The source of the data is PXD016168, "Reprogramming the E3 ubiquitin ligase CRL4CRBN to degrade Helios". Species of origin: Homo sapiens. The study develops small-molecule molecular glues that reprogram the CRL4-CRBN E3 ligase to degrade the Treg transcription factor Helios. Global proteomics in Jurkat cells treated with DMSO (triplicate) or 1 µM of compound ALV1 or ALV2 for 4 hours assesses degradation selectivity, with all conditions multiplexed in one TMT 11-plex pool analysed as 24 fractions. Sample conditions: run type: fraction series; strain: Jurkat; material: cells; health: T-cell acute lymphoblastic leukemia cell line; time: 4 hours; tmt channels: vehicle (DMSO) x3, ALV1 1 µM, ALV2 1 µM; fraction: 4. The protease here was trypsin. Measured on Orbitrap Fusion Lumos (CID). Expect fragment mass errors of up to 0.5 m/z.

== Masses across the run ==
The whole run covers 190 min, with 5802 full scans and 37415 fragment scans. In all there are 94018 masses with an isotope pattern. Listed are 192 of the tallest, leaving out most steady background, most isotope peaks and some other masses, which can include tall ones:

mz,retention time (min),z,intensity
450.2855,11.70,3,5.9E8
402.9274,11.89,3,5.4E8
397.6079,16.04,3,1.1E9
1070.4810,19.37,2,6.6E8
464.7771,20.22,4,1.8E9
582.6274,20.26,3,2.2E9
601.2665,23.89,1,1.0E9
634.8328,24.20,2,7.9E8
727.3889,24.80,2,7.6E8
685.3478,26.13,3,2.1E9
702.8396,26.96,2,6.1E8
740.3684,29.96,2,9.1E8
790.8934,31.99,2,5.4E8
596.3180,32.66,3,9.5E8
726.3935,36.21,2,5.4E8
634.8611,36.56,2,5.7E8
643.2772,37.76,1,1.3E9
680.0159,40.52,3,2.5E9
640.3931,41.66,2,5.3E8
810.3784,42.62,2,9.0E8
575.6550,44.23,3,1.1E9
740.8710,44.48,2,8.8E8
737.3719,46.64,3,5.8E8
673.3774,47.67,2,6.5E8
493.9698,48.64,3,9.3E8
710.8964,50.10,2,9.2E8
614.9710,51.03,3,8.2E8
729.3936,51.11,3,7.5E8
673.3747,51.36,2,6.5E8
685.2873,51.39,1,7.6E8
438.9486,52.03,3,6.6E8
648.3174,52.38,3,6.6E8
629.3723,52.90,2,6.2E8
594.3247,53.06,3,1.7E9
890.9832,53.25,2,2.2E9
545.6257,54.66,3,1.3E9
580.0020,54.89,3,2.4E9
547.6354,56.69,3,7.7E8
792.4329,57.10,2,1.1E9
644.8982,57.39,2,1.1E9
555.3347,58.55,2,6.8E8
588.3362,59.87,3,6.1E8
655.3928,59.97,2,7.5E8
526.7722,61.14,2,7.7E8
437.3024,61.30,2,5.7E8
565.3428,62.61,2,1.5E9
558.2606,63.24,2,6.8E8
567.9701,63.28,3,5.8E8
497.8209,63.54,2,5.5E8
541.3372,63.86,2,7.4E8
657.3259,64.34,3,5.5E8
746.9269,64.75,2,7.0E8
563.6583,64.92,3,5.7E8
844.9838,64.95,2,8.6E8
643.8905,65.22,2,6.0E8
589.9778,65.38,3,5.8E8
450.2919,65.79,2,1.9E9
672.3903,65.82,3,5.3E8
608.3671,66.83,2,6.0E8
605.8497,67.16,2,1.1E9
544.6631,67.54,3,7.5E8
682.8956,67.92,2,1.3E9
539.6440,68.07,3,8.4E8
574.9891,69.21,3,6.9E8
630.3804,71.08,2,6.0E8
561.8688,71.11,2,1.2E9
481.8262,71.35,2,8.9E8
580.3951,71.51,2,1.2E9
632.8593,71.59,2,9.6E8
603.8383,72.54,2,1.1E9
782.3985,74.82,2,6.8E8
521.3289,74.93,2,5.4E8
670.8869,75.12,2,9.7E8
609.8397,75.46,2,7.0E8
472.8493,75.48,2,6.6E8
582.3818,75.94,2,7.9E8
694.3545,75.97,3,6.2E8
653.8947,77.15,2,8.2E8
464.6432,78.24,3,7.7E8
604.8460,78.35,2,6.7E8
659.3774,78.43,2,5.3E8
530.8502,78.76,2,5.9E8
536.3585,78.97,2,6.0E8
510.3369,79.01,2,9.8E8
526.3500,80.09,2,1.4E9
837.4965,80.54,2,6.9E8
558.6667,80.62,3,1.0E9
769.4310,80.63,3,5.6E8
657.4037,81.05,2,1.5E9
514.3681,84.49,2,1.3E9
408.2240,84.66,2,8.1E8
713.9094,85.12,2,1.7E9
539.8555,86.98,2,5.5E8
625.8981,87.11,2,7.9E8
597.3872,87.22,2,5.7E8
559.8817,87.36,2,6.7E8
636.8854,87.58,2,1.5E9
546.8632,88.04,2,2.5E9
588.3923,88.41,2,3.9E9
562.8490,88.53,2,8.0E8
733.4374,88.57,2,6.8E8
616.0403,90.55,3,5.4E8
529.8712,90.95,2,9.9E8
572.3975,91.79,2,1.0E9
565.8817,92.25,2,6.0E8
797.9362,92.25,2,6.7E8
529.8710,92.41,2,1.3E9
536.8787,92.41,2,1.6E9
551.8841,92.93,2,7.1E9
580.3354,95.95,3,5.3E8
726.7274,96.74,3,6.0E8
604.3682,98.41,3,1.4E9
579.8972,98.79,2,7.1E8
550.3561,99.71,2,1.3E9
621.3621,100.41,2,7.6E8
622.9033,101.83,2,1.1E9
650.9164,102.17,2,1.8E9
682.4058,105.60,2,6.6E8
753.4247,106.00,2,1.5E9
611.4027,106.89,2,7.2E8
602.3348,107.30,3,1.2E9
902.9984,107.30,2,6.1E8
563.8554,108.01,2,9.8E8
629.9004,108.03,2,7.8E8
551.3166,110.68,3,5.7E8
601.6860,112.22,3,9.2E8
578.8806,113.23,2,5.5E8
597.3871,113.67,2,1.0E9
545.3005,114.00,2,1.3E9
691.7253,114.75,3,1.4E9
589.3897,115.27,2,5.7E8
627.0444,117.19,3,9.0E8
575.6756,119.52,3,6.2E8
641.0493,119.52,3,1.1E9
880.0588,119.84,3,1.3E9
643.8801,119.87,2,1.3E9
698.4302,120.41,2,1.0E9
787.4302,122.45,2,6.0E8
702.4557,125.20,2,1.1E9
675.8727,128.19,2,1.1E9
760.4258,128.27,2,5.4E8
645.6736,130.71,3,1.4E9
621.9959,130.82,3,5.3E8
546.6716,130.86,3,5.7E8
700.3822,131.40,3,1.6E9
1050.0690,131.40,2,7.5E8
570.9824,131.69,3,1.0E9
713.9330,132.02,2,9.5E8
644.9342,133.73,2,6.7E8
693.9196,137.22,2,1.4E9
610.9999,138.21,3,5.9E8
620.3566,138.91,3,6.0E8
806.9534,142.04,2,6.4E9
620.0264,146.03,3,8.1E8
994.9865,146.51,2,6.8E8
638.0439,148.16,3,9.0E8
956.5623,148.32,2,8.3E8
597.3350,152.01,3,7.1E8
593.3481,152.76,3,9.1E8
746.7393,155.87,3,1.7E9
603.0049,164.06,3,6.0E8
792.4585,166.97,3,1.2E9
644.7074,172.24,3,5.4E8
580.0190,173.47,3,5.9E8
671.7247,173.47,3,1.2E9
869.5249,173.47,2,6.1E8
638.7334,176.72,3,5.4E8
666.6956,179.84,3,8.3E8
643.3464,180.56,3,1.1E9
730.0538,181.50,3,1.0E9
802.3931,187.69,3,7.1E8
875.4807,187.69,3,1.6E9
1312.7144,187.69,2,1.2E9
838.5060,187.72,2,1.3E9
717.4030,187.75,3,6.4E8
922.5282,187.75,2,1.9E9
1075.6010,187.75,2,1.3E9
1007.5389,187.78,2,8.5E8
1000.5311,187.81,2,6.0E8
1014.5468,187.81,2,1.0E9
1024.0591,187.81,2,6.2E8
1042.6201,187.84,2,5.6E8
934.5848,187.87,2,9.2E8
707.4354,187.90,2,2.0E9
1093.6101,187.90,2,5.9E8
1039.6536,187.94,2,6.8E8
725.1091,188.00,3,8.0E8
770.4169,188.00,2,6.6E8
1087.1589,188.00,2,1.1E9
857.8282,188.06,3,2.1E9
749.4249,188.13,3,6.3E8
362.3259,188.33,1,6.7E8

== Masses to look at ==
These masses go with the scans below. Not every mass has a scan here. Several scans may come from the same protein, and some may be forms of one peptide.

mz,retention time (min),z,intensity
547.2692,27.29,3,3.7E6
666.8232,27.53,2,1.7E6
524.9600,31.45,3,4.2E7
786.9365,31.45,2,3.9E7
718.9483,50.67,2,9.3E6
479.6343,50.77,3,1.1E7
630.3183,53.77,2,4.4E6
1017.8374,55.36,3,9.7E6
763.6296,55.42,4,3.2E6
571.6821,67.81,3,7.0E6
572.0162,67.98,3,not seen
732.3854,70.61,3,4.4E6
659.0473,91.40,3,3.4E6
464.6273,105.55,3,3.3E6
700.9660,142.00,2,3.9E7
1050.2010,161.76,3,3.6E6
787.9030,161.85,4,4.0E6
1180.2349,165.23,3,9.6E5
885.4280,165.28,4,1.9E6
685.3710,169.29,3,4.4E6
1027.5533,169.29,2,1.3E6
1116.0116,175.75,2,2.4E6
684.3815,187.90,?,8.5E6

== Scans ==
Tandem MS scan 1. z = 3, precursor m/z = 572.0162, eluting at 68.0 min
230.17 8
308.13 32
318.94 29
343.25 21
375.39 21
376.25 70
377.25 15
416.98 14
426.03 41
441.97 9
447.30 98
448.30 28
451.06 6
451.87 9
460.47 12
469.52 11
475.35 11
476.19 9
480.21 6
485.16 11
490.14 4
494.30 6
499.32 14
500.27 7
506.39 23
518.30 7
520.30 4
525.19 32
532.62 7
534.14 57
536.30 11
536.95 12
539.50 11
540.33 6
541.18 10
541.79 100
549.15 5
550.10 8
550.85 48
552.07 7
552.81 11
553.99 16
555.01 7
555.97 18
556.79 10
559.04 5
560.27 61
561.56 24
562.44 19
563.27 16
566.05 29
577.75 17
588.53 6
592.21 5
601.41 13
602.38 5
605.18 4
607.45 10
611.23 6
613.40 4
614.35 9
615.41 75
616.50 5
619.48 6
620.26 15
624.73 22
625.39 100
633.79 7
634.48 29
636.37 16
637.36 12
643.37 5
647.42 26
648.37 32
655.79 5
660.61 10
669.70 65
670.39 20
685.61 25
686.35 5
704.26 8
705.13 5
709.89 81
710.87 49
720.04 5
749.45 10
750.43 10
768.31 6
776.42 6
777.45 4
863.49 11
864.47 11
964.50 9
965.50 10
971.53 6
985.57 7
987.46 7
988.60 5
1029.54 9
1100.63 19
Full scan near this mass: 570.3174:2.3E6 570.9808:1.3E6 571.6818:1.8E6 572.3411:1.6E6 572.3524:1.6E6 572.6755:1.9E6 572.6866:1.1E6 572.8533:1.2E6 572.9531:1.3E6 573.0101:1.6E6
Peak assignments:
ion	m/z
y1 +K[TMT6plex]	376.25
y2 +A	447.30
y3 +L	560.27
y4 +S	647.42
y5 +E	776.42
y6 +S	863.49
y7 +T	964.50
y8^2 +I	539.50
b3 +[TMT6plex]-GIV	499.32
b4 +H	636.37
b4^2	318.94
b5 +I	749.45
b5^2	375.39
b6^2 +T	426.03
b7^2 +S	469.52
b8^2 +E	534.14
b10^2 +SL	633.79
b11^2 +A	669.70
b6-18^2	416.98
b7-18^2	460.47
b11-18^2	660.61
y1 isotope	377.25
y2 isotope	448.30
Top hit: [TMT6plex]-GIVHITSESLAK[TMT6plex] as its M+1 isotope
Conf.: very strong, 99%
Lower-ranked matches: none found

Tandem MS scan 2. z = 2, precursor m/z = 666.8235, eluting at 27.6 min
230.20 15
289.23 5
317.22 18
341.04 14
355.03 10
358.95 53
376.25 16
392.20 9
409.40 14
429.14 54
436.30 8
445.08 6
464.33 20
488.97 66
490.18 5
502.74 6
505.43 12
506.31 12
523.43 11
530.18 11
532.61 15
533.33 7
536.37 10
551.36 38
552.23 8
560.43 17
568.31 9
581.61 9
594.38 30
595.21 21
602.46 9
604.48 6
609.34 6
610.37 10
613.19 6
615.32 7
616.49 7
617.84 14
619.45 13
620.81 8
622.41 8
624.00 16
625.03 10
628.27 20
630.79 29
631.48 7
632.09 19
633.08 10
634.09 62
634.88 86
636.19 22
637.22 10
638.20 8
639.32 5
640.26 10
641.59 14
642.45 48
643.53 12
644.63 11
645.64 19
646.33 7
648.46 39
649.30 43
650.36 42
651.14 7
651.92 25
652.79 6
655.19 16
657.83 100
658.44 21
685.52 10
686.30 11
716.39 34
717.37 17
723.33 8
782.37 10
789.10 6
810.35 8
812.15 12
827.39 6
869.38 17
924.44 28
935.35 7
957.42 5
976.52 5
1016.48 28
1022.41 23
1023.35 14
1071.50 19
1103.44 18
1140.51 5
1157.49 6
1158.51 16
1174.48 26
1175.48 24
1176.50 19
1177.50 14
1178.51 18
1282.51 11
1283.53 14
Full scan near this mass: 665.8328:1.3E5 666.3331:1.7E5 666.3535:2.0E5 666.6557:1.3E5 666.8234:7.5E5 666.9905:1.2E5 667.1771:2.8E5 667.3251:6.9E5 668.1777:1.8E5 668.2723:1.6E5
Peak assignments:
ion	m/z
y3 +FSR	409.40
y5 +SN	610.37
y7 +DG	782.37
y8 +S	869.38
y9 +F	1016.48
b1 +[TMT6plex]-S	317.22
b2 +F	464.33
b3 +S	551.36
b5 +DG	723.33
b6 +S	810.35
b7 +N	924.44
b8 +F	1071.50
b9 +S	1158.51
y4-17	506.31
b3-18	533.33
b4-18	648.46
b9-18	1140.51
a1	289.23
a2	436.30
y4 or a3	523.43
precursor-18^2	657.83
b3 isotope	552.23
Top hit: [TMT6plex]-SFSDGSNFSR
Conf.: very strong, 99%
Lower-ranked matches: none found

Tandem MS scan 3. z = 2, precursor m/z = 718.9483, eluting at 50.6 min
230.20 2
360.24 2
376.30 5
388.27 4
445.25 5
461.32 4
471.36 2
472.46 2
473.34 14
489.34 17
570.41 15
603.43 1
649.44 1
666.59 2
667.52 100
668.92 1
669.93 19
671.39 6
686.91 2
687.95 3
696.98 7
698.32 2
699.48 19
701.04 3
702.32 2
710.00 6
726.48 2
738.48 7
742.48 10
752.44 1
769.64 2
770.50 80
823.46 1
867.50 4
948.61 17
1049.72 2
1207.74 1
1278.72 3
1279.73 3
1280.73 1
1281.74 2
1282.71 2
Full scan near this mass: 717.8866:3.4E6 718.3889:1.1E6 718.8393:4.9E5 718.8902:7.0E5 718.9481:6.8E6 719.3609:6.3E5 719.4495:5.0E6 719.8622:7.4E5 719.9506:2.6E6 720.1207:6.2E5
Peak assignments:
ion	m/z
y1 +K[TMT6plex]	376.30
y2 +P	473.34
y3 +P	570.41
y4 +P	667.52
y5 +A	738.48
y7 +PL	948.61
b2 +[TMT6plex]-GT	388.27
b3 +T	489.34
b5 +PL	699.48
b6 +A	770.50
b7 +P	867.50
y4-18	649.44
b6-18	752.44
a2	360.24
a3	461.32
a5	671.39
a6	742.48
precursor-18^2	710.00
Top hit: [TMT6plex]-GTTPLAPPPK[TMT6plex]
Conf.: very strong, 99%
Lower-ranked matches: none found

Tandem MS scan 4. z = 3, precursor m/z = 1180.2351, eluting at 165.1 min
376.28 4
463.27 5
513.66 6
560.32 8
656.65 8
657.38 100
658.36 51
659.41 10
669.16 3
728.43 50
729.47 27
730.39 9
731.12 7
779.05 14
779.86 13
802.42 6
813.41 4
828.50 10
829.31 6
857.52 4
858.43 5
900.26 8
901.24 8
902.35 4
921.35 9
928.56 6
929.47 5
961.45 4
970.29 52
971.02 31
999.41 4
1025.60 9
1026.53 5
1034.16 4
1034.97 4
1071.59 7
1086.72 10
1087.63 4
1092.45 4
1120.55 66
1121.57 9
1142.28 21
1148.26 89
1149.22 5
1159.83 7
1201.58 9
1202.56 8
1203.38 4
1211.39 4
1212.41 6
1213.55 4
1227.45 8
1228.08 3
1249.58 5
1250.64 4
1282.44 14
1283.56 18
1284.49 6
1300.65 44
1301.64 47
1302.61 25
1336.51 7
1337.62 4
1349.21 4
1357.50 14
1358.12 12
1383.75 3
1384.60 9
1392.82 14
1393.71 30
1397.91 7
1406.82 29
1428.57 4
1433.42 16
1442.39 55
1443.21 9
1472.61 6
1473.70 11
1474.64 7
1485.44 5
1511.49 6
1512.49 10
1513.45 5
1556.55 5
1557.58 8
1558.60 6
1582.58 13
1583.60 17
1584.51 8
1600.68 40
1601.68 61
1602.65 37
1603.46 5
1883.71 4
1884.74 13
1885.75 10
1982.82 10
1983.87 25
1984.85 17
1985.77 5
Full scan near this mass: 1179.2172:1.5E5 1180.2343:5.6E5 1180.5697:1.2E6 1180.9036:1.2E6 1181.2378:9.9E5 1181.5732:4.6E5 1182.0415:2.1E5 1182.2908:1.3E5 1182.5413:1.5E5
Peak assignments:
ion	m/z
y1 +K[TMT6plex]	376.28
y2 +S	463.27
y3 +P	560.32
y4 +P	657.38
y5 +A	728.43
y6 +E	857.52
y8 +PA	1025.60
y10 +GS[Phospho]	1249.58
y11 +S	1336.51
y13 +GY	1556.55
y13^2	779.05
y14^2 +V	828.50
y16^2 +GE	921.35
y17^2 +P	970.29
y18^2 +Q	1034.16
y26^2	1428.57
b5	813.41
b9	1201.58
b10 +V	1300.65
b12 +GD	1472.61
b13 +Q	1600.68
b17	1982.82
b29^2	1582.58
b26-98^2	1392.82
b25-98^2 or b11	1357.50
y4 isotope	658.36
y5 isotope	729.47
y8 isotope	1026.53
b9 isotope	1202.56
y10 isotope	1250.64
y11 isotope	1337.62
Top hit: [TMT6plex]-LIDLEDSADVGDQPGEVGYSGS[Phospho]PAEAPPSK[TMT6plex]
Conf.: strong, 95%
Lower-ranked matches: none found

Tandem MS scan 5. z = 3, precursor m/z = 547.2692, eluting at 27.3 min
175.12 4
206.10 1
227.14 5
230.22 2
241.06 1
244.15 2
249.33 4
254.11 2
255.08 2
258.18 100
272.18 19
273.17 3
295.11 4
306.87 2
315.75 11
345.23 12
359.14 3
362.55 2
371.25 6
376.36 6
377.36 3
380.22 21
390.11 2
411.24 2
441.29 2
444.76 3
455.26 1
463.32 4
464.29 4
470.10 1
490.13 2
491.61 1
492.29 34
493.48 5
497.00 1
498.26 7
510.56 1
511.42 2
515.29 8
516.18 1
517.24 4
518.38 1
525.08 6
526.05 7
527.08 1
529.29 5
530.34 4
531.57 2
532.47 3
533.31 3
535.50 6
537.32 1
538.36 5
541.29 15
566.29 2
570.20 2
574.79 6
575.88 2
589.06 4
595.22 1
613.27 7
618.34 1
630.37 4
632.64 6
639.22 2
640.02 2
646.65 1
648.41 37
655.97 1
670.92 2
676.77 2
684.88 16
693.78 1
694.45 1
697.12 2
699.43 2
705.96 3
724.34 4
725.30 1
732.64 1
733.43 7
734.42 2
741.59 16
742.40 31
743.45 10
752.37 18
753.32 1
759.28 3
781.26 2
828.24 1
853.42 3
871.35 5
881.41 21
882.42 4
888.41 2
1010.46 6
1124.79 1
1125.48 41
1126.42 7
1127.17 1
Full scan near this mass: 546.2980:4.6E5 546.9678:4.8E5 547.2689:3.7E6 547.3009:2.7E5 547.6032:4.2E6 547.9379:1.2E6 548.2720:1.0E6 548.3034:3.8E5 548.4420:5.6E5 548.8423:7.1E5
Peak assignments:
ion	m/z
y1 +R	175.12
y2 +P	272.18
y4 +SR	515.29
y4^2	258.18
y5 +D	630.37
y5^2	315.75
y6 +E	759.28
y6^2	380.22
y7 +E	888.41
y7^2	444.76
y9^2 +PY	574.79
y10^2 +F	648.41
b1 +[TMT6plex]-D	345.23
b2 +F	492.29
b4 +PY	752.37
b5 +E	881.41
b6 +E	1010.46
b7 +D	1125.48
b9^2 +SR	684.88
b10^2 +P	733.43
y3-17	411.24
y4-17	498.26
y5-17	613.27
y7-17	871.35
precursor-18^3	541.29
b2 isotope	493.48
y4 isotope	516.18
b4 isotope	753.32
b5 isotope	882.42
b7 isotope	1126.42
Top hit: [TMT6plex]-DFPYEEDSRPR
Conf.: very strong, 99%
Lower-ranked matches: none found

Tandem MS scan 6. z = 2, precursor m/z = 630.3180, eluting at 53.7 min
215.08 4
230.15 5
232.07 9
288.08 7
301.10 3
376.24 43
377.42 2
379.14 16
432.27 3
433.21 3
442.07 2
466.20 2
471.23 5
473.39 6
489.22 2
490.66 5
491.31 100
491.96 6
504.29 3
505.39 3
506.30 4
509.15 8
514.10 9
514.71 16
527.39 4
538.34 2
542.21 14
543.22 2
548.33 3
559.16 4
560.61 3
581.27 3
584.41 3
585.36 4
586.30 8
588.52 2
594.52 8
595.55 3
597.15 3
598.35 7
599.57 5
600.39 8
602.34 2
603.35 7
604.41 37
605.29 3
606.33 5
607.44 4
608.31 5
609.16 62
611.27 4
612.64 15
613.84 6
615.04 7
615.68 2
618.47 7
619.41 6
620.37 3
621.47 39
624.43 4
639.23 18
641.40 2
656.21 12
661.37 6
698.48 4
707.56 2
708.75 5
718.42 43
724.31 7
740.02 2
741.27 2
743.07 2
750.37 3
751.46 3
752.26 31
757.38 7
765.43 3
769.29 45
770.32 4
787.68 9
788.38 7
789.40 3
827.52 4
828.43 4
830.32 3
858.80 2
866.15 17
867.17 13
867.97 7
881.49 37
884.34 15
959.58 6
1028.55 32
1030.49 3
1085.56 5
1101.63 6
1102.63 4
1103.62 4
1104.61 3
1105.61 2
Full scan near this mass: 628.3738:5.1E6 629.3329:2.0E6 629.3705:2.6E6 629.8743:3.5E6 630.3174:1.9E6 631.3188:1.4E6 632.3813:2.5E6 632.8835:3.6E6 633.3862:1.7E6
Peak assignments:
ion	m/z
y1 +K[TMT6plex]	376.24
y2 +D	491.31
y3 +L	604.41
y4 +N	718.42
y5 +Y	881.49
y6 +F	1028.55
y6^2	514.71
b2 +AC[Carbamidomethyl]	232.07
b3 +F	379.14
b4 +Y	542.21
b5 +N	656.21
b6 +L	769.29
b7 +D	884.34
b5-17	639.23
b6-17	752.26
precursor-18^2	621.47
y1 isotope	377.42
b4 isotope	543.22
y3 isotope	605.29
b6 isotope	770.32
Top hit: AC[Carbamidomethyl]FYNLDK[TMT6plex]
Conf.: very strong, 99%
Lower-ranked matches: none found

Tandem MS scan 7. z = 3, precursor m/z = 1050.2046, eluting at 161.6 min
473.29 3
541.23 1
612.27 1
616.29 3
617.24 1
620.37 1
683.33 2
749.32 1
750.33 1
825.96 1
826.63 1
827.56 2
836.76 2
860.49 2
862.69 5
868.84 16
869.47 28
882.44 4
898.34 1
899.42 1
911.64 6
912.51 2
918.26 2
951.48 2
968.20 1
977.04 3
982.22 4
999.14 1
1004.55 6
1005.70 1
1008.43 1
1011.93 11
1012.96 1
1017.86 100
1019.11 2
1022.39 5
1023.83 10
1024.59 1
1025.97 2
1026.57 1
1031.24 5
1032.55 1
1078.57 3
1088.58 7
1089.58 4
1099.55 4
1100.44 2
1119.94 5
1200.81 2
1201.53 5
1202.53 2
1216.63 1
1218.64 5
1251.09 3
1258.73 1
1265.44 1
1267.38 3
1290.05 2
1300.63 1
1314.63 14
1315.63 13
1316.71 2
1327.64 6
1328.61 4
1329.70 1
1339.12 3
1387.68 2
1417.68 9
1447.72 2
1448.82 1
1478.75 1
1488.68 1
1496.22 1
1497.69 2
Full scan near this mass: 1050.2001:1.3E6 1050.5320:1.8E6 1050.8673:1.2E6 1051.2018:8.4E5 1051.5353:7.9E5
Peak assignments:
ion	m/z
y2 +PK[TMT6plex]	473.29
y7	1088.58
y9 +PE	1314.63
y13^2	911.64
y20^2	1267.38
b3 +[TMT6plex]-EQE	616.29
b8	1099.55
b10 +LD	1327.64
b21^2	1339.12
y13-98^2	862.69
b14-98^2	868.84
b16-98^2	982.22
precursor-98^3	1017.86
b3 isotope	617.24
y7 isotope	1089.58
b8 isotope	1100.44
y9 isotope	1315.63
b10 isotope	1328.61
Top hit: [TMT6plex]-EQEPIGTDLDAVRT[Phospho]PEPLEEFPK[TMT6plex]
Conf.: very strong, 98%
Lower-ranked matches: none found

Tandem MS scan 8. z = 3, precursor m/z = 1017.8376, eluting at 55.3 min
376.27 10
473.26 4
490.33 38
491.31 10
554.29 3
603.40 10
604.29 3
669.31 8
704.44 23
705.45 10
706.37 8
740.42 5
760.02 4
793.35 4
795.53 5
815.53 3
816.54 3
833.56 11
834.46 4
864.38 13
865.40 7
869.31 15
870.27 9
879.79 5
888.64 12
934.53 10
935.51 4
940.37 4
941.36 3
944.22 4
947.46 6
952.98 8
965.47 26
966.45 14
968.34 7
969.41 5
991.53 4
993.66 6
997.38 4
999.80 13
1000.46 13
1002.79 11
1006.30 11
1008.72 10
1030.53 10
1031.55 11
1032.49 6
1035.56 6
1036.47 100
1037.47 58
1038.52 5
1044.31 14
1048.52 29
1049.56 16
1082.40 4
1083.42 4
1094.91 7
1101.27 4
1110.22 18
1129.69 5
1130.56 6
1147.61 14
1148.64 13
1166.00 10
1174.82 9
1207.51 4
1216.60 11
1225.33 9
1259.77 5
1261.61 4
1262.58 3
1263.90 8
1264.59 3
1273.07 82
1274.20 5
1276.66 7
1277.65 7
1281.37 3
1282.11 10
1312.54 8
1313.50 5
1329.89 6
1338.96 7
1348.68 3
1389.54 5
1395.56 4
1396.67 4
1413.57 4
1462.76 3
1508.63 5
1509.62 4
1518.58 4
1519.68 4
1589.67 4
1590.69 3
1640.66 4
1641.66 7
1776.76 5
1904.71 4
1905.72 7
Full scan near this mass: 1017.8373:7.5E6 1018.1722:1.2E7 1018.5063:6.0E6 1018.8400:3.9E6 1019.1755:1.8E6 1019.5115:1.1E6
Peak assignments:
ion	m/z
y1 +K[TMT6plex]	376.27
y2 +N	490.33
y3 +L	603.40
y4 +T	704.44
y5 +E	833.56
y6 +T	934.53
y7 +N	1048.52
y8 +V	1147.61
y9 +E	1276.66
y11 +DA	1462.76
y16^2	1008.72
y17^2 +A	1044.31
b5	793.35
b6 +A	864.38
b7 +T	965.47
b8 +A	1036.47
b10 +PQ	1261.61
b11 +Q	1389.54
b12 +E	1518.58
b12^2	760.02
b13 +A	1589.67
b13^2	795.53
b15^2 +DA	888.64
b16 +E	1904.71
b16^2	952.98
b17^2 +V	1002.79
b19^2 +NT	1110.22
b20^2 +E	1174.82
b21^2 +T	1225.33
y2-17	473.26
y5-18	815.53
y7-18	1030.53
y7-17	1031.55
y8-18	1129.69
b7-18	947.46
b22-18^2	1273.07
b20-18^2 or b20-17^2	1166.00
y2 isotope	491.31
y3 isotope	604.29
y4 isotope	705.45
y5 isotope	834.46
b6 isotope	865.40
y6 isotope	935.51
b7 isotope	966.45
y7-17 isotope	1032.49
b8 isotope	1037.47
y7 isotope	1049.56
b10 isotope	1262.58
y9 isotope	1277.65
b12 isotope	1519.68
b13 isotope	1590.69
Top hit: [TMT6plex]-SC[Carbamidomethyl]TQSATAPQQEADAEVNTETLNK[TMT6plex]
Conf.: very strong, 99%
Lower-ranked matches: none found

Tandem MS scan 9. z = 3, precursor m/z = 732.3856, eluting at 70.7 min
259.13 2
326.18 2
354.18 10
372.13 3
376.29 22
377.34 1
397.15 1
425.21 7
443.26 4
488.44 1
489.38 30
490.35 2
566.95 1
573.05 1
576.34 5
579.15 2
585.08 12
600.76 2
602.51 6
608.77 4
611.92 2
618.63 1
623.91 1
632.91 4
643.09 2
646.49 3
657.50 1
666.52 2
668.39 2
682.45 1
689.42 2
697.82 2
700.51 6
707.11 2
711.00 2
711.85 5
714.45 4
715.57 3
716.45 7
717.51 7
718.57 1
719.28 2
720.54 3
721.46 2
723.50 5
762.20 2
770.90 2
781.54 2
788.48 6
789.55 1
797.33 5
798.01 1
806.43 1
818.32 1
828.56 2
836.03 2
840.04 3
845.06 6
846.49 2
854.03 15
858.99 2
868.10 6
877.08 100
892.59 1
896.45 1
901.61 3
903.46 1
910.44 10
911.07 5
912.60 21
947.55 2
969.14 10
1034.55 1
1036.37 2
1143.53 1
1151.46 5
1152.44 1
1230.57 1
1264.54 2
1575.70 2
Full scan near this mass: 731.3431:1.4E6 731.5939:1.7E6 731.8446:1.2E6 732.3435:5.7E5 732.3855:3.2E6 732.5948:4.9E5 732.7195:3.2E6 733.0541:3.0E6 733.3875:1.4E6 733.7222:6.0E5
Peak assignments:
ion	m/z
y1 +K[TMT6plex]	376.29
y2 +I	489.38
y3 +L	602.51
y4 +D	717.51
y5 +E	846.49
y9^2	643.09
y10^2 +Q	707.11
y11^2 +Q	770.90
y13^2 +PD	877.08
y13^3	585.08
y14^2 +A	912.60
y15^2 +L	969.14
b2 +EE	259.13
b3 +L	372.13
b4 +A	443.26
b14^2	797.33
b15^2 +L	854.03
b16^2 +I	910.44
y4-17	700.51
y13-18^2	868.10
b3-18	354.18
b4-18	425.21
b14-18	1575.70
b14-18^2	788.48
b15-18^2	845.06
b16-18^2	901.61
y1 isotope	377.34
y2 isotope	490.35
y4 isotope	718.57
Top hit: EELAPDQQHLSTEDLIK[TMT6plex]
Conf.: very strong, 99%
Lower-ranked matches: none found

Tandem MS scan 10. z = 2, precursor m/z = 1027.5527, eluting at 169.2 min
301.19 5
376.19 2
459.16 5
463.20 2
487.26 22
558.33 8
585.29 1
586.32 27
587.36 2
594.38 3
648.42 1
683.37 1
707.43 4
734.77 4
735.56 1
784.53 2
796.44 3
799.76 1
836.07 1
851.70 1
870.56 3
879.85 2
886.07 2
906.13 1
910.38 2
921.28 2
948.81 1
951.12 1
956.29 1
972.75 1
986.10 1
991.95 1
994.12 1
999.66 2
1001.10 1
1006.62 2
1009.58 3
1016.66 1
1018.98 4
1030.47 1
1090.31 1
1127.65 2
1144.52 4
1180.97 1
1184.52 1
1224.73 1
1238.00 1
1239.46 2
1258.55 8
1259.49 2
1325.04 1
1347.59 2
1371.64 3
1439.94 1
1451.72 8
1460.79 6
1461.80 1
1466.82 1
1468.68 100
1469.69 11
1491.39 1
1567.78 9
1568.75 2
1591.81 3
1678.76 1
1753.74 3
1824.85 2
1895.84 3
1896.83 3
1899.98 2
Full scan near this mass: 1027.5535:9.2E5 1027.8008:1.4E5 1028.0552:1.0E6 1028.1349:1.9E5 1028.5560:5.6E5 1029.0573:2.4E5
Peak assignments:
ion	m/z
y1 +K[TMT6plex]	376.19
y3 +MS	594.38
y4 +L	707.43
y5 +Y	870.56
y7 +NC[Carbamidomethyl]	1144.52
y8 +N	1258.55
y9 +I	1371.64
y10 +P	1468.68
y10^2	734.77
y11 +V	1567.78
y11^2	784.53
y12 +W	1753.74
b1 +[TMT6plex]-A	301.19
b2 +W	487.26
b3 +V	586.32
b5 +PI	796.44
b6 +N	910.38
b9 +NC[Carbamidomethyl]Y	1347.59
b10 +L	1460.79
b11 +M	1591.81
b12 +S	1678.76
y10-17	1451.72
a2	459.16
a3	558.33
b3 isotope	587.36
y8 isotope	1259.49
b10 isotope	1461.80
y10 isotope	1469.69
y11 isotope	1568.75
Top hit: [TMT6plex]-AWVPINNC[Carbamidomethyl]YLMSK[TMT6plex]
Conf.: very strong, 99%
Lower-ranked matches: none found

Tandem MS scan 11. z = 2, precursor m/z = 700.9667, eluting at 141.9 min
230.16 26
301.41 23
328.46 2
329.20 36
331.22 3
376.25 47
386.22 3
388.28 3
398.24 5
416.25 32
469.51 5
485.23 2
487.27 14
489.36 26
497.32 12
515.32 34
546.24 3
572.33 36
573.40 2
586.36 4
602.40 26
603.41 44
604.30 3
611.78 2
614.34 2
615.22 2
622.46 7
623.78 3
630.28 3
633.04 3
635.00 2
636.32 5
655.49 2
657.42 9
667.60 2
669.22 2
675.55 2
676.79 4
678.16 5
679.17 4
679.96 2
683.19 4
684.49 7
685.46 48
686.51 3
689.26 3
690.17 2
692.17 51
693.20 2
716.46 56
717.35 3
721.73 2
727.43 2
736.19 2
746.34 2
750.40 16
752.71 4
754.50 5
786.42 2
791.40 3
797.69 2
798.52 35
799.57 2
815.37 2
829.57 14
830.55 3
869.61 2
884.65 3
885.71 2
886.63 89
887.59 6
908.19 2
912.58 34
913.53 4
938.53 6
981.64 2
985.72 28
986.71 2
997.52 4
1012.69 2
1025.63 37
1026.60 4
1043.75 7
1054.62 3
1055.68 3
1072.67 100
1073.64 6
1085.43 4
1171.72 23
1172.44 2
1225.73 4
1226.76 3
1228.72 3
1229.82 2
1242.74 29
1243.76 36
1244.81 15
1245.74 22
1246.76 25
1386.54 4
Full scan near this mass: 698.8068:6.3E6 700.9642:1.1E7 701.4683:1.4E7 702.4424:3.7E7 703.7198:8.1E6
Peak assignments:
ion	m/z
y1 +K[TMT6plex]	376.25
y2 +I	489.36
y3 +N	603.41
y4 +L	716.46
y5 +I	829.57
y6 +G	886.63
y7 +V	985.72
y8 +S	1072.67
b1 +[TMT6plex]-V	329.20
b2 +S	416.25
b3 +V	515.32
b4 +G	572.33
b5 +I	685.46
b6 +L	798.52
b7 +N	912.58
b8 +I	1025.63
y3-17	586.36
y8-18	1054.62
b2-18	398.24
b3-18	497.32
a1	301.41
a2	388.28
a3	487.27
a5	657.42
precursor-18^2	692.17
b4 isotope	573.40
y3 isotope	604.30
b5 isotope	686.51
y4 isotope	717.35
b6 isotope	799.57
y5 isotope	830.55
y6 isotope	887.59
b7 isotope	913.53
y7 isotope	986.71
b8 isotope	1026.60
y8 isotope	1073.64
Top hit: [TMT6plex]-VSVGILNIK[TMT6plex]
Conf.: very strong, 99%
Lower-ranked matches: none found

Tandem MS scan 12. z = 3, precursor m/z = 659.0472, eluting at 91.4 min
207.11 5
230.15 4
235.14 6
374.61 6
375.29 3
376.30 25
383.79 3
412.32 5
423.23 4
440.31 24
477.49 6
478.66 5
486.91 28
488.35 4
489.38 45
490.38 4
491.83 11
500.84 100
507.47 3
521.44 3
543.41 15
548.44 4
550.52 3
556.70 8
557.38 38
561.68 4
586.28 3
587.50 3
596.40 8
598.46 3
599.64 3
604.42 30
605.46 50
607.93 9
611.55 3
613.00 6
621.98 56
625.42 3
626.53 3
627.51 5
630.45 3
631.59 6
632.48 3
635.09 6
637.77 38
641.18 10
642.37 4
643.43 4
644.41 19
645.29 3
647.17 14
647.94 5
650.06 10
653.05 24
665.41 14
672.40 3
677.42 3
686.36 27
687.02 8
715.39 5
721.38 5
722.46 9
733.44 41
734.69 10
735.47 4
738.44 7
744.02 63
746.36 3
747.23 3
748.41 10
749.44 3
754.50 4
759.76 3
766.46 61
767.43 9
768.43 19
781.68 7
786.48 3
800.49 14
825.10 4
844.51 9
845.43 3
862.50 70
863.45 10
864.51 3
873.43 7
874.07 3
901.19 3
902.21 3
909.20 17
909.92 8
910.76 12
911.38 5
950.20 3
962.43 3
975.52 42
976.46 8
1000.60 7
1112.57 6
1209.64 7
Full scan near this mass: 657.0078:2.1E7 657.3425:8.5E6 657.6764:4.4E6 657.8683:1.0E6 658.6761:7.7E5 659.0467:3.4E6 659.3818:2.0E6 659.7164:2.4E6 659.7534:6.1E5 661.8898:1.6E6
Peak assignments:
ion	m/z
y1 +K[TMT6plex]	376.30
y2 +L	489.38
y3 +D	604.42
y4 +E	733.44
y5 +E	862.50
y6 +L	975.52
y6^2	488.35
y7 +H	1112.57
y7^2	556.70
y8 +P	1209.64
y8^2	605.46
y11^2 +PQT	768.43
y12^2 +L	825.10
b2 +[TMT6plex]-PL	440.31
b4 +PQ	665.41
b5 +T	766.46
b7 +PH	1000.60
b7^2	500.84
b9^2 +LE	621.98
b10^2 +E	686.36
b11^2 +D	744.02
b12^2 +L	800.49
y4-18	715.39
y5-18	844.51
b5-18	748.41
b7-18^2	491.83
a2	412.32
precursor-18^3	653.05
y2 isotope	490.38
b5 isotope	767.43
y6 isotope	976.46
Top hit: [TMT6plex]-PLPQTPHLEEDLK[TMT6plex]
Conf.: very strong, 99%
Lower-ranked matches: none found

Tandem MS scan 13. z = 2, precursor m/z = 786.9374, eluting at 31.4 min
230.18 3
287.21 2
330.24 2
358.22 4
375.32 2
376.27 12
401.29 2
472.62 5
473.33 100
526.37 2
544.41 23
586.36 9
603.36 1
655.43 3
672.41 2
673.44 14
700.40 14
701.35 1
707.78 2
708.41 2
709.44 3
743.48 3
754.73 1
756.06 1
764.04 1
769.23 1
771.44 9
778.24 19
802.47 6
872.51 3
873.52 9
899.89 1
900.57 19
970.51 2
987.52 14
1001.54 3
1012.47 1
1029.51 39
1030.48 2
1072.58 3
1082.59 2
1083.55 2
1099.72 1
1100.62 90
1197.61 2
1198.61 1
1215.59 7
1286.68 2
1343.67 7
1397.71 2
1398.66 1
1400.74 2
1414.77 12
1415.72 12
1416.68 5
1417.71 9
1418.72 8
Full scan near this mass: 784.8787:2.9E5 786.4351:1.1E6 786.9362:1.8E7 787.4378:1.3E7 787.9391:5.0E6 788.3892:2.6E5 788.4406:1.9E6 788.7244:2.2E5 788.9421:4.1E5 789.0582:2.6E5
Peak assignments:
ion	m/z
y1 +K[TMT6plex]	376.27
y2 +P	473.33
y3 +A	544.41
y4 +E	673.44
y5 +E	802.47
y6 +A	873.52
y7 +N	987.52
y8 +I	1100.62
y9 +D	1215.59
y10 +A	1286.68
b1 +[TMT6plex]-G	287.21
b2 +A	358.22
b4 +DI	586.36
b5 +N	700.40
b6 +A	771.44
b7 +E	900.57
b8 +E	1029.51
y3-18	526.37
y4-18	655.43
b8-17	1012.47
a2	330.24
a5	672.41
a6	743.48
a7	872.51
a8	1001.54
a9	1072.58
precursor-18^2	778.24
b5 isotope	701.35
b8 isotope	1030.48
Top hit: [TMT6plex]-GADINAEEAPK[TMT6plex]
Conf.: very strong, 99%
Lower-ranked matches: none found

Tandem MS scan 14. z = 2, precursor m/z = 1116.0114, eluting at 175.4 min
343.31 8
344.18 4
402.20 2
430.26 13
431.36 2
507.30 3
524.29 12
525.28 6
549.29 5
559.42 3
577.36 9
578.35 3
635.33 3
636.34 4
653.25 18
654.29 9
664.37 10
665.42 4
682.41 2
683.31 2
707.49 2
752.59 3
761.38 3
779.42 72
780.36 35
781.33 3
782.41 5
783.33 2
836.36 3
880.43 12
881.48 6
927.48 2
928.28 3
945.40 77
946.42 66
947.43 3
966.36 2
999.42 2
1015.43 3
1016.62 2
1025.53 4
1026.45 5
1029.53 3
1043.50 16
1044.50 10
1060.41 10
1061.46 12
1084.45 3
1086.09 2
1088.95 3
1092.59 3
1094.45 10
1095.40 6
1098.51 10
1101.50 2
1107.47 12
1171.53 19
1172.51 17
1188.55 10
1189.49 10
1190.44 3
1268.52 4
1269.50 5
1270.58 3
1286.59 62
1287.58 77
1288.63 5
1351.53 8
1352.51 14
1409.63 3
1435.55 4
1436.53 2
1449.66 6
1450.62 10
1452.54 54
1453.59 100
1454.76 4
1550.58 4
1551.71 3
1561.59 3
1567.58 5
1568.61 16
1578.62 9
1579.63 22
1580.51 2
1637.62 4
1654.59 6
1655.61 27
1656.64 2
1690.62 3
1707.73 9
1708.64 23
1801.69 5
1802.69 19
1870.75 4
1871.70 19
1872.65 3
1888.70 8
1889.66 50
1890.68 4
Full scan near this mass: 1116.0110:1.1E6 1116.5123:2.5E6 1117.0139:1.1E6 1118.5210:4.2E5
Peak assignments:
ion	m/z
y3 +YWR	524.29
y4 +E	653.25
y5 +E	782.41
y6 +Y	945.40
y7 +D	1060.41
y8 +Q	1188.55
y9 +Y	1351.53
y10 +T	1452.54
y11 +D	1567.58
y12 +S	1654.59
y13 +F	1801.69
y14 +S	1888.70
b1 +[TMT6plex]-L	343.31
b2 +S	430.26
b3 +F	577.36
b4 +S	664.37
b5 +D	779.42
b6 +T	880.43
b7 +Y	1043.50
b8 +Q	1171.53
b9 +D	1286.59
b10 +Y	1449.66
b11 +E	1578.62
b12 +E	1707.73
y3-17	507.30
y4-18	635.33
y6-18	927.48
y6-17	928.28
y10-17	1435.55
y11-17	1550.58
y12-17	1637.62
y14-17	1871.70
b3-18	559.42
b5-18	761.38
b7-18	1025.53
b9-18	1268.52
b9-17	1269.50
b11-17	1561.59
b12-17	1690.62
a2	402.20
a3	549.29
b2 isotope	431.36
b3 isotope	578.35
y4 isotope	654.29
b4 isotope	665.42
b5 isotope	780.36
y5 isotope	783.33
b6 isotope	881.48
b7 isotope	1044.50
b8 isotope	1172.51
b9-17 isotope	1270.58
y10-17 isotope	1436.53
y11-17 isotope	1551.71
y14-17 isotope	1872.65
Top hit: [TMT6plex]-LSFSDTYQDYEEYWR
Conf.: very strong, 99%
Lower-ranked matches: none found

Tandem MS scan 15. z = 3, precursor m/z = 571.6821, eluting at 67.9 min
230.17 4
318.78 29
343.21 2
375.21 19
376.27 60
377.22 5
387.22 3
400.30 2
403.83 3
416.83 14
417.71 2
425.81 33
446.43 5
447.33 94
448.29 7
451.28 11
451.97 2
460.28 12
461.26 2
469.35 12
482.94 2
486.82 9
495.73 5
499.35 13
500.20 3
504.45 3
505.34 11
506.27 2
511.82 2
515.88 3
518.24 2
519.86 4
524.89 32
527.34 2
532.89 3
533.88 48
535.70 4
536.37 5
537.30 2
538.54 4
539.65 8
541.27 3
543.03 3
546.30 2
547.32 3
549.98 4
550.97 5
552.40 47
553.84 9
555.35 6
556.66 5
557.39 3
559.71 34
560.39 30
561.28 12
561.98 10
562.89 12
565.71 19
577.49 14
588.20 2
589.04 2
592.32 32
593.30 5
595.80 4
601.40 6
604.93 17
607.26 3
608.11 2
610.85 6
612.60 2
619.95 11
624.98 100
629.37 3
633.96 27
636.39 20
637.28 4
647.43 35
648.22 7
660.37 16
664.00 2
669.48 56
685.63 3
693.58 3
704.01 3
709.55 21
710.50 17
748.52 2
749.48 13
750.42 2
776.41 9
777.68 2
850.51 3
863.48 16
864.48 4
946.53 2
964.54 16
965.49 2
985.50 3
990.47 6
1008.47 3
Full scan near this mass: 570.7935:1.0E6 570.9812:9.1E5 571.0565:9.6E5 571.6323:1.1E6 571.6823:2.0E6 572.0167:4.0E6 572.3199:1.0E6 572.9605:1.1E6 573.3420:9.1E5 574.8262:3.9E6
Peak assignments:
ion	m/z
y1 +K[TMT6plex]	376.27
y2 +A	447.33
y3 +L	560.39
y4 +S	647.43
y5 +E	776.41
y6 +S	863.48
y7 +T	964.54
y8^2 +I	539.65
b2 +[TMT6plex]-GI	400.30
b3 +V	499.35
b4 +H	636.39
b4^2	318.78
b5 +I	749.48
b5^2	375.21
b6 +T	850.51
b6^2	425.81
b7^2 +S	469.35
b8^2 +E	533.88
b9^2 +S	577.49
b10^2 +L	633.96
b11^2 +A	669.48
y4-18	629.37
b6-18^2	416.83
b7-18^2	460.28
b8-18^2	524.89
b10-18^2	624.98
b11-18^2	660.37
precursor-18^3	565.71
y1 isotope	377.22
y2 isotope	448.29
b3 isotope	500.20
y3 isotope	561.28
b4 isotope	637.28
b5 isotope	750.42
y6 isotope	864.48
y7 isotope	965.49
Top hit: [TMT6plex]-GIVHITSESLAK[TMT6plex]
Conf.: very strong, 99%
Lower-ranked matches: none found

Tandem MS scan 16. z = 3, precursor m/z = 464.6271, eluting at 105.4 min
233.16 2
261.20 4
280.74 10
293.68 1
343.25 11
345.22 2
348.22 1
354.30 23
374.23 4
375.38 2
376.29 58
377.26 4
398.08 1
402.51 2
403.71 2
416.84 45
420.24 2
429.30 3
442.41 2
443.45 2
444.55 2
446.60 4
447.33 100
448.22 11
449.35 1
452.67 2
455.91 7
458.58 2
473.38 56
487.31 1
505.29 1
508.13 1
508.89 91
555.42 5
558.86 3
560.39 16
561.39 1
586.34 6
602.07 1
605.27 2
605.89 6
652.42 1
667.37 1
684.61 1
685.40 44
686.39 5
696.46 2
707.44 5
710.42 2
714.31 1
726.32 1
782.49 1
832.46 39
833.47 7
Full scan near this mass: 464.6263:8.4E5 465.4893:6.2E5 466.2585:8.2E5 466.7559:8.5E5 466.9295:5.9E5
Peak assignments:
ion	m/z
y1 +K[TMT6plex]	376.29
y2 +A	447.33
y3 +L	560.39
y3^2	280.74
y4 +F	707.44
y4^2	354.30
b3 +[TMT6plex]-QEV	586.34
b4 +V	685.40
b4^2	343.25
b5 +F	832.46
b5^2	416.84
b6^2 +L	473.38
b7^2 +A	508.89
y2-18	429.30
y1 isotope	377.26
y2 isotope	448.22
y3 isotope	561.39
b4 isotope	686.39
b5 isotope	833.47
Top hit: [TMT6plex]-QEVVFLAK[TMT6plex]
Conf.: very strong, 99%
Lower-ranked matches: none found

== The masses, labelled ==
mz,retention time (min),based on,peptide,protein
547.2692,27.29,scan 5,[TMT6plex]-DFPYEEDSRPR,RBM17
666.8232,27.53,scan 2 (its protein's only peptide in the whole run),[TMT6plex]-SFSDGSNFSR,ZSCAN2 (rests on one peptide)
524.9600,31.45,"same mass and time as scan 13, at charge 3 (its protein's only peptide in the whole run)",[TMT6plex]-GADINAEEAPK[TMT6plex],CAMK4 (rests on one peptide)
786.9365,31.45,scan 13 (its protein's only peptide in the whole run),[TMT6plex]-GADINAEEAPK[TMT6plex],CAMK4 (rests on one peptide)
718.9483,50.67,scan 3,[TMT6plex]-GTTPLAPPPK[TMT6plex],REPS1
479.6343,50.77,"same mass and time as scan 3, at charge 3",[TMT6plex]-GTTPLAPPPK[TMT6plex],REPS1
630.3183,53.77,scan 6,AC[Carbamidomethyl]FYNLDK[TMT6plex],RBM17
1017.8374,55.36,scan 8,[TMT6plex]-SC[Carbamidomethyl]TQSATAPQQEADAEVNTETLNK[TMT6plex],ZMYND8
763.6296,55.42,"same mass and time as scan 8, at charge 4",[TMT6plex]-SC[Carbamidomethyl]TQSATAPQQEADAEVNTETLNK[TMT6plex],ZMYND8
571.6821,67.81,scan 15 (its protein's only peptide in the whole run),[TMT6plex]-GIVHITSESLAK[TMT6plex],ZHX2 (rests on one peptide)
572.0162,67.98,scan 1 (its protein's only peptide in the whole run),[TMT6plex]-GIVHITSESLAK[TMT6plex] as its M+1 isotope,ZHX2 (rests on one peptide)
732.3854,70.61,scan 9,EELAPDQQHLSTEDLIK[TMT6plex],CEP76
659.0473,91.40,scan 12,[TMT6plex]-PLPQTPHLEEDLK[TMT6plex],MYBL2
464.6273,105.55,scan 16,[TMT6plex]-QEVVFLAK[TMT6plex],TAX1BP1
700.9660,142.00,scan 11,[TMT6plex]-VSVGILNIK[TMT6plex],CEP76
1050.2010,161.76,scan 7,[TMT6plex]-EQEPIGTDLDAVRT[Phospho]PEPLEEFPK[TMT6plex],MYBL2
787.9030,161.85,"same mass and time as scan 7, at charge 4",[TMT6plex]-EQEPIGTDLDAVRT[Phospho]PEPLEEFPK[TMT6plex],MYBL2
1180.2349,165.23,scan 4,[TMT6plex]-LIDLEDSADVGDQPGEVGYSGS[Phospho]PAEAPPSK[TMT6plex],REPS1
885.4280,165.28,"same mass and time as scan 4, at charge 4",[TMT6plex]-LIDLEDSADVGDQPGEVGYSGS[Phospho]PAEAPPSK[TMT6plex],REPS1
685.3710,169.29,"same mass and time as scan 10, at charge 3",[TMT6plex]-AWVPINNC[Carbamidomethyl]YLMSK[TMT6plex],ZMYND8
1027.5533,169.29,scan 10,[TMT6plex]-AWVPINNC[Carbamidomethyl]YLMSK[TMT6plex],ZMYND8
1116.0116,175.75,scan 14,[TMT6plex]-LSFSDTYQDYEEYWR,DDX20
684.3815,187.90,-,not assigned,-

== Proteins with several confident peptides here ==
- Scans 3 and 4: 2 peptides of RalBP1-associated Eps domain-containing protein 1 (REPS1, Q96D71). These scans cover residues 371-400 and 692-701 of its 796 residues.
- Scans 5 and 6: 2 peptides of Splicing factor 45 (RBM17, Q96I25). These scans cover residues 191-201 and 384-391 of its 401 residues.
- Scans 7 and 12: 2 peptides of Myb-related protein B (MYBL2, P10244). These scans cover residues 253-275 and 534-546 of its 700 residues.
- Scans 8 and 10: 2 peptides of MYND-type zinc finger-containing chromatin reader ZMYND8 (ZMYND8, Q9ULU4). These scans cover residues 314-326 and 1061-1084 of its 1186 residues.
- Scans 9 and 11: 2 peptides of Centrosomal protein of 76 kDa (CEP76, Q8TAP6). These scans cover residues 38-54 and 241-249 of its 659 residues.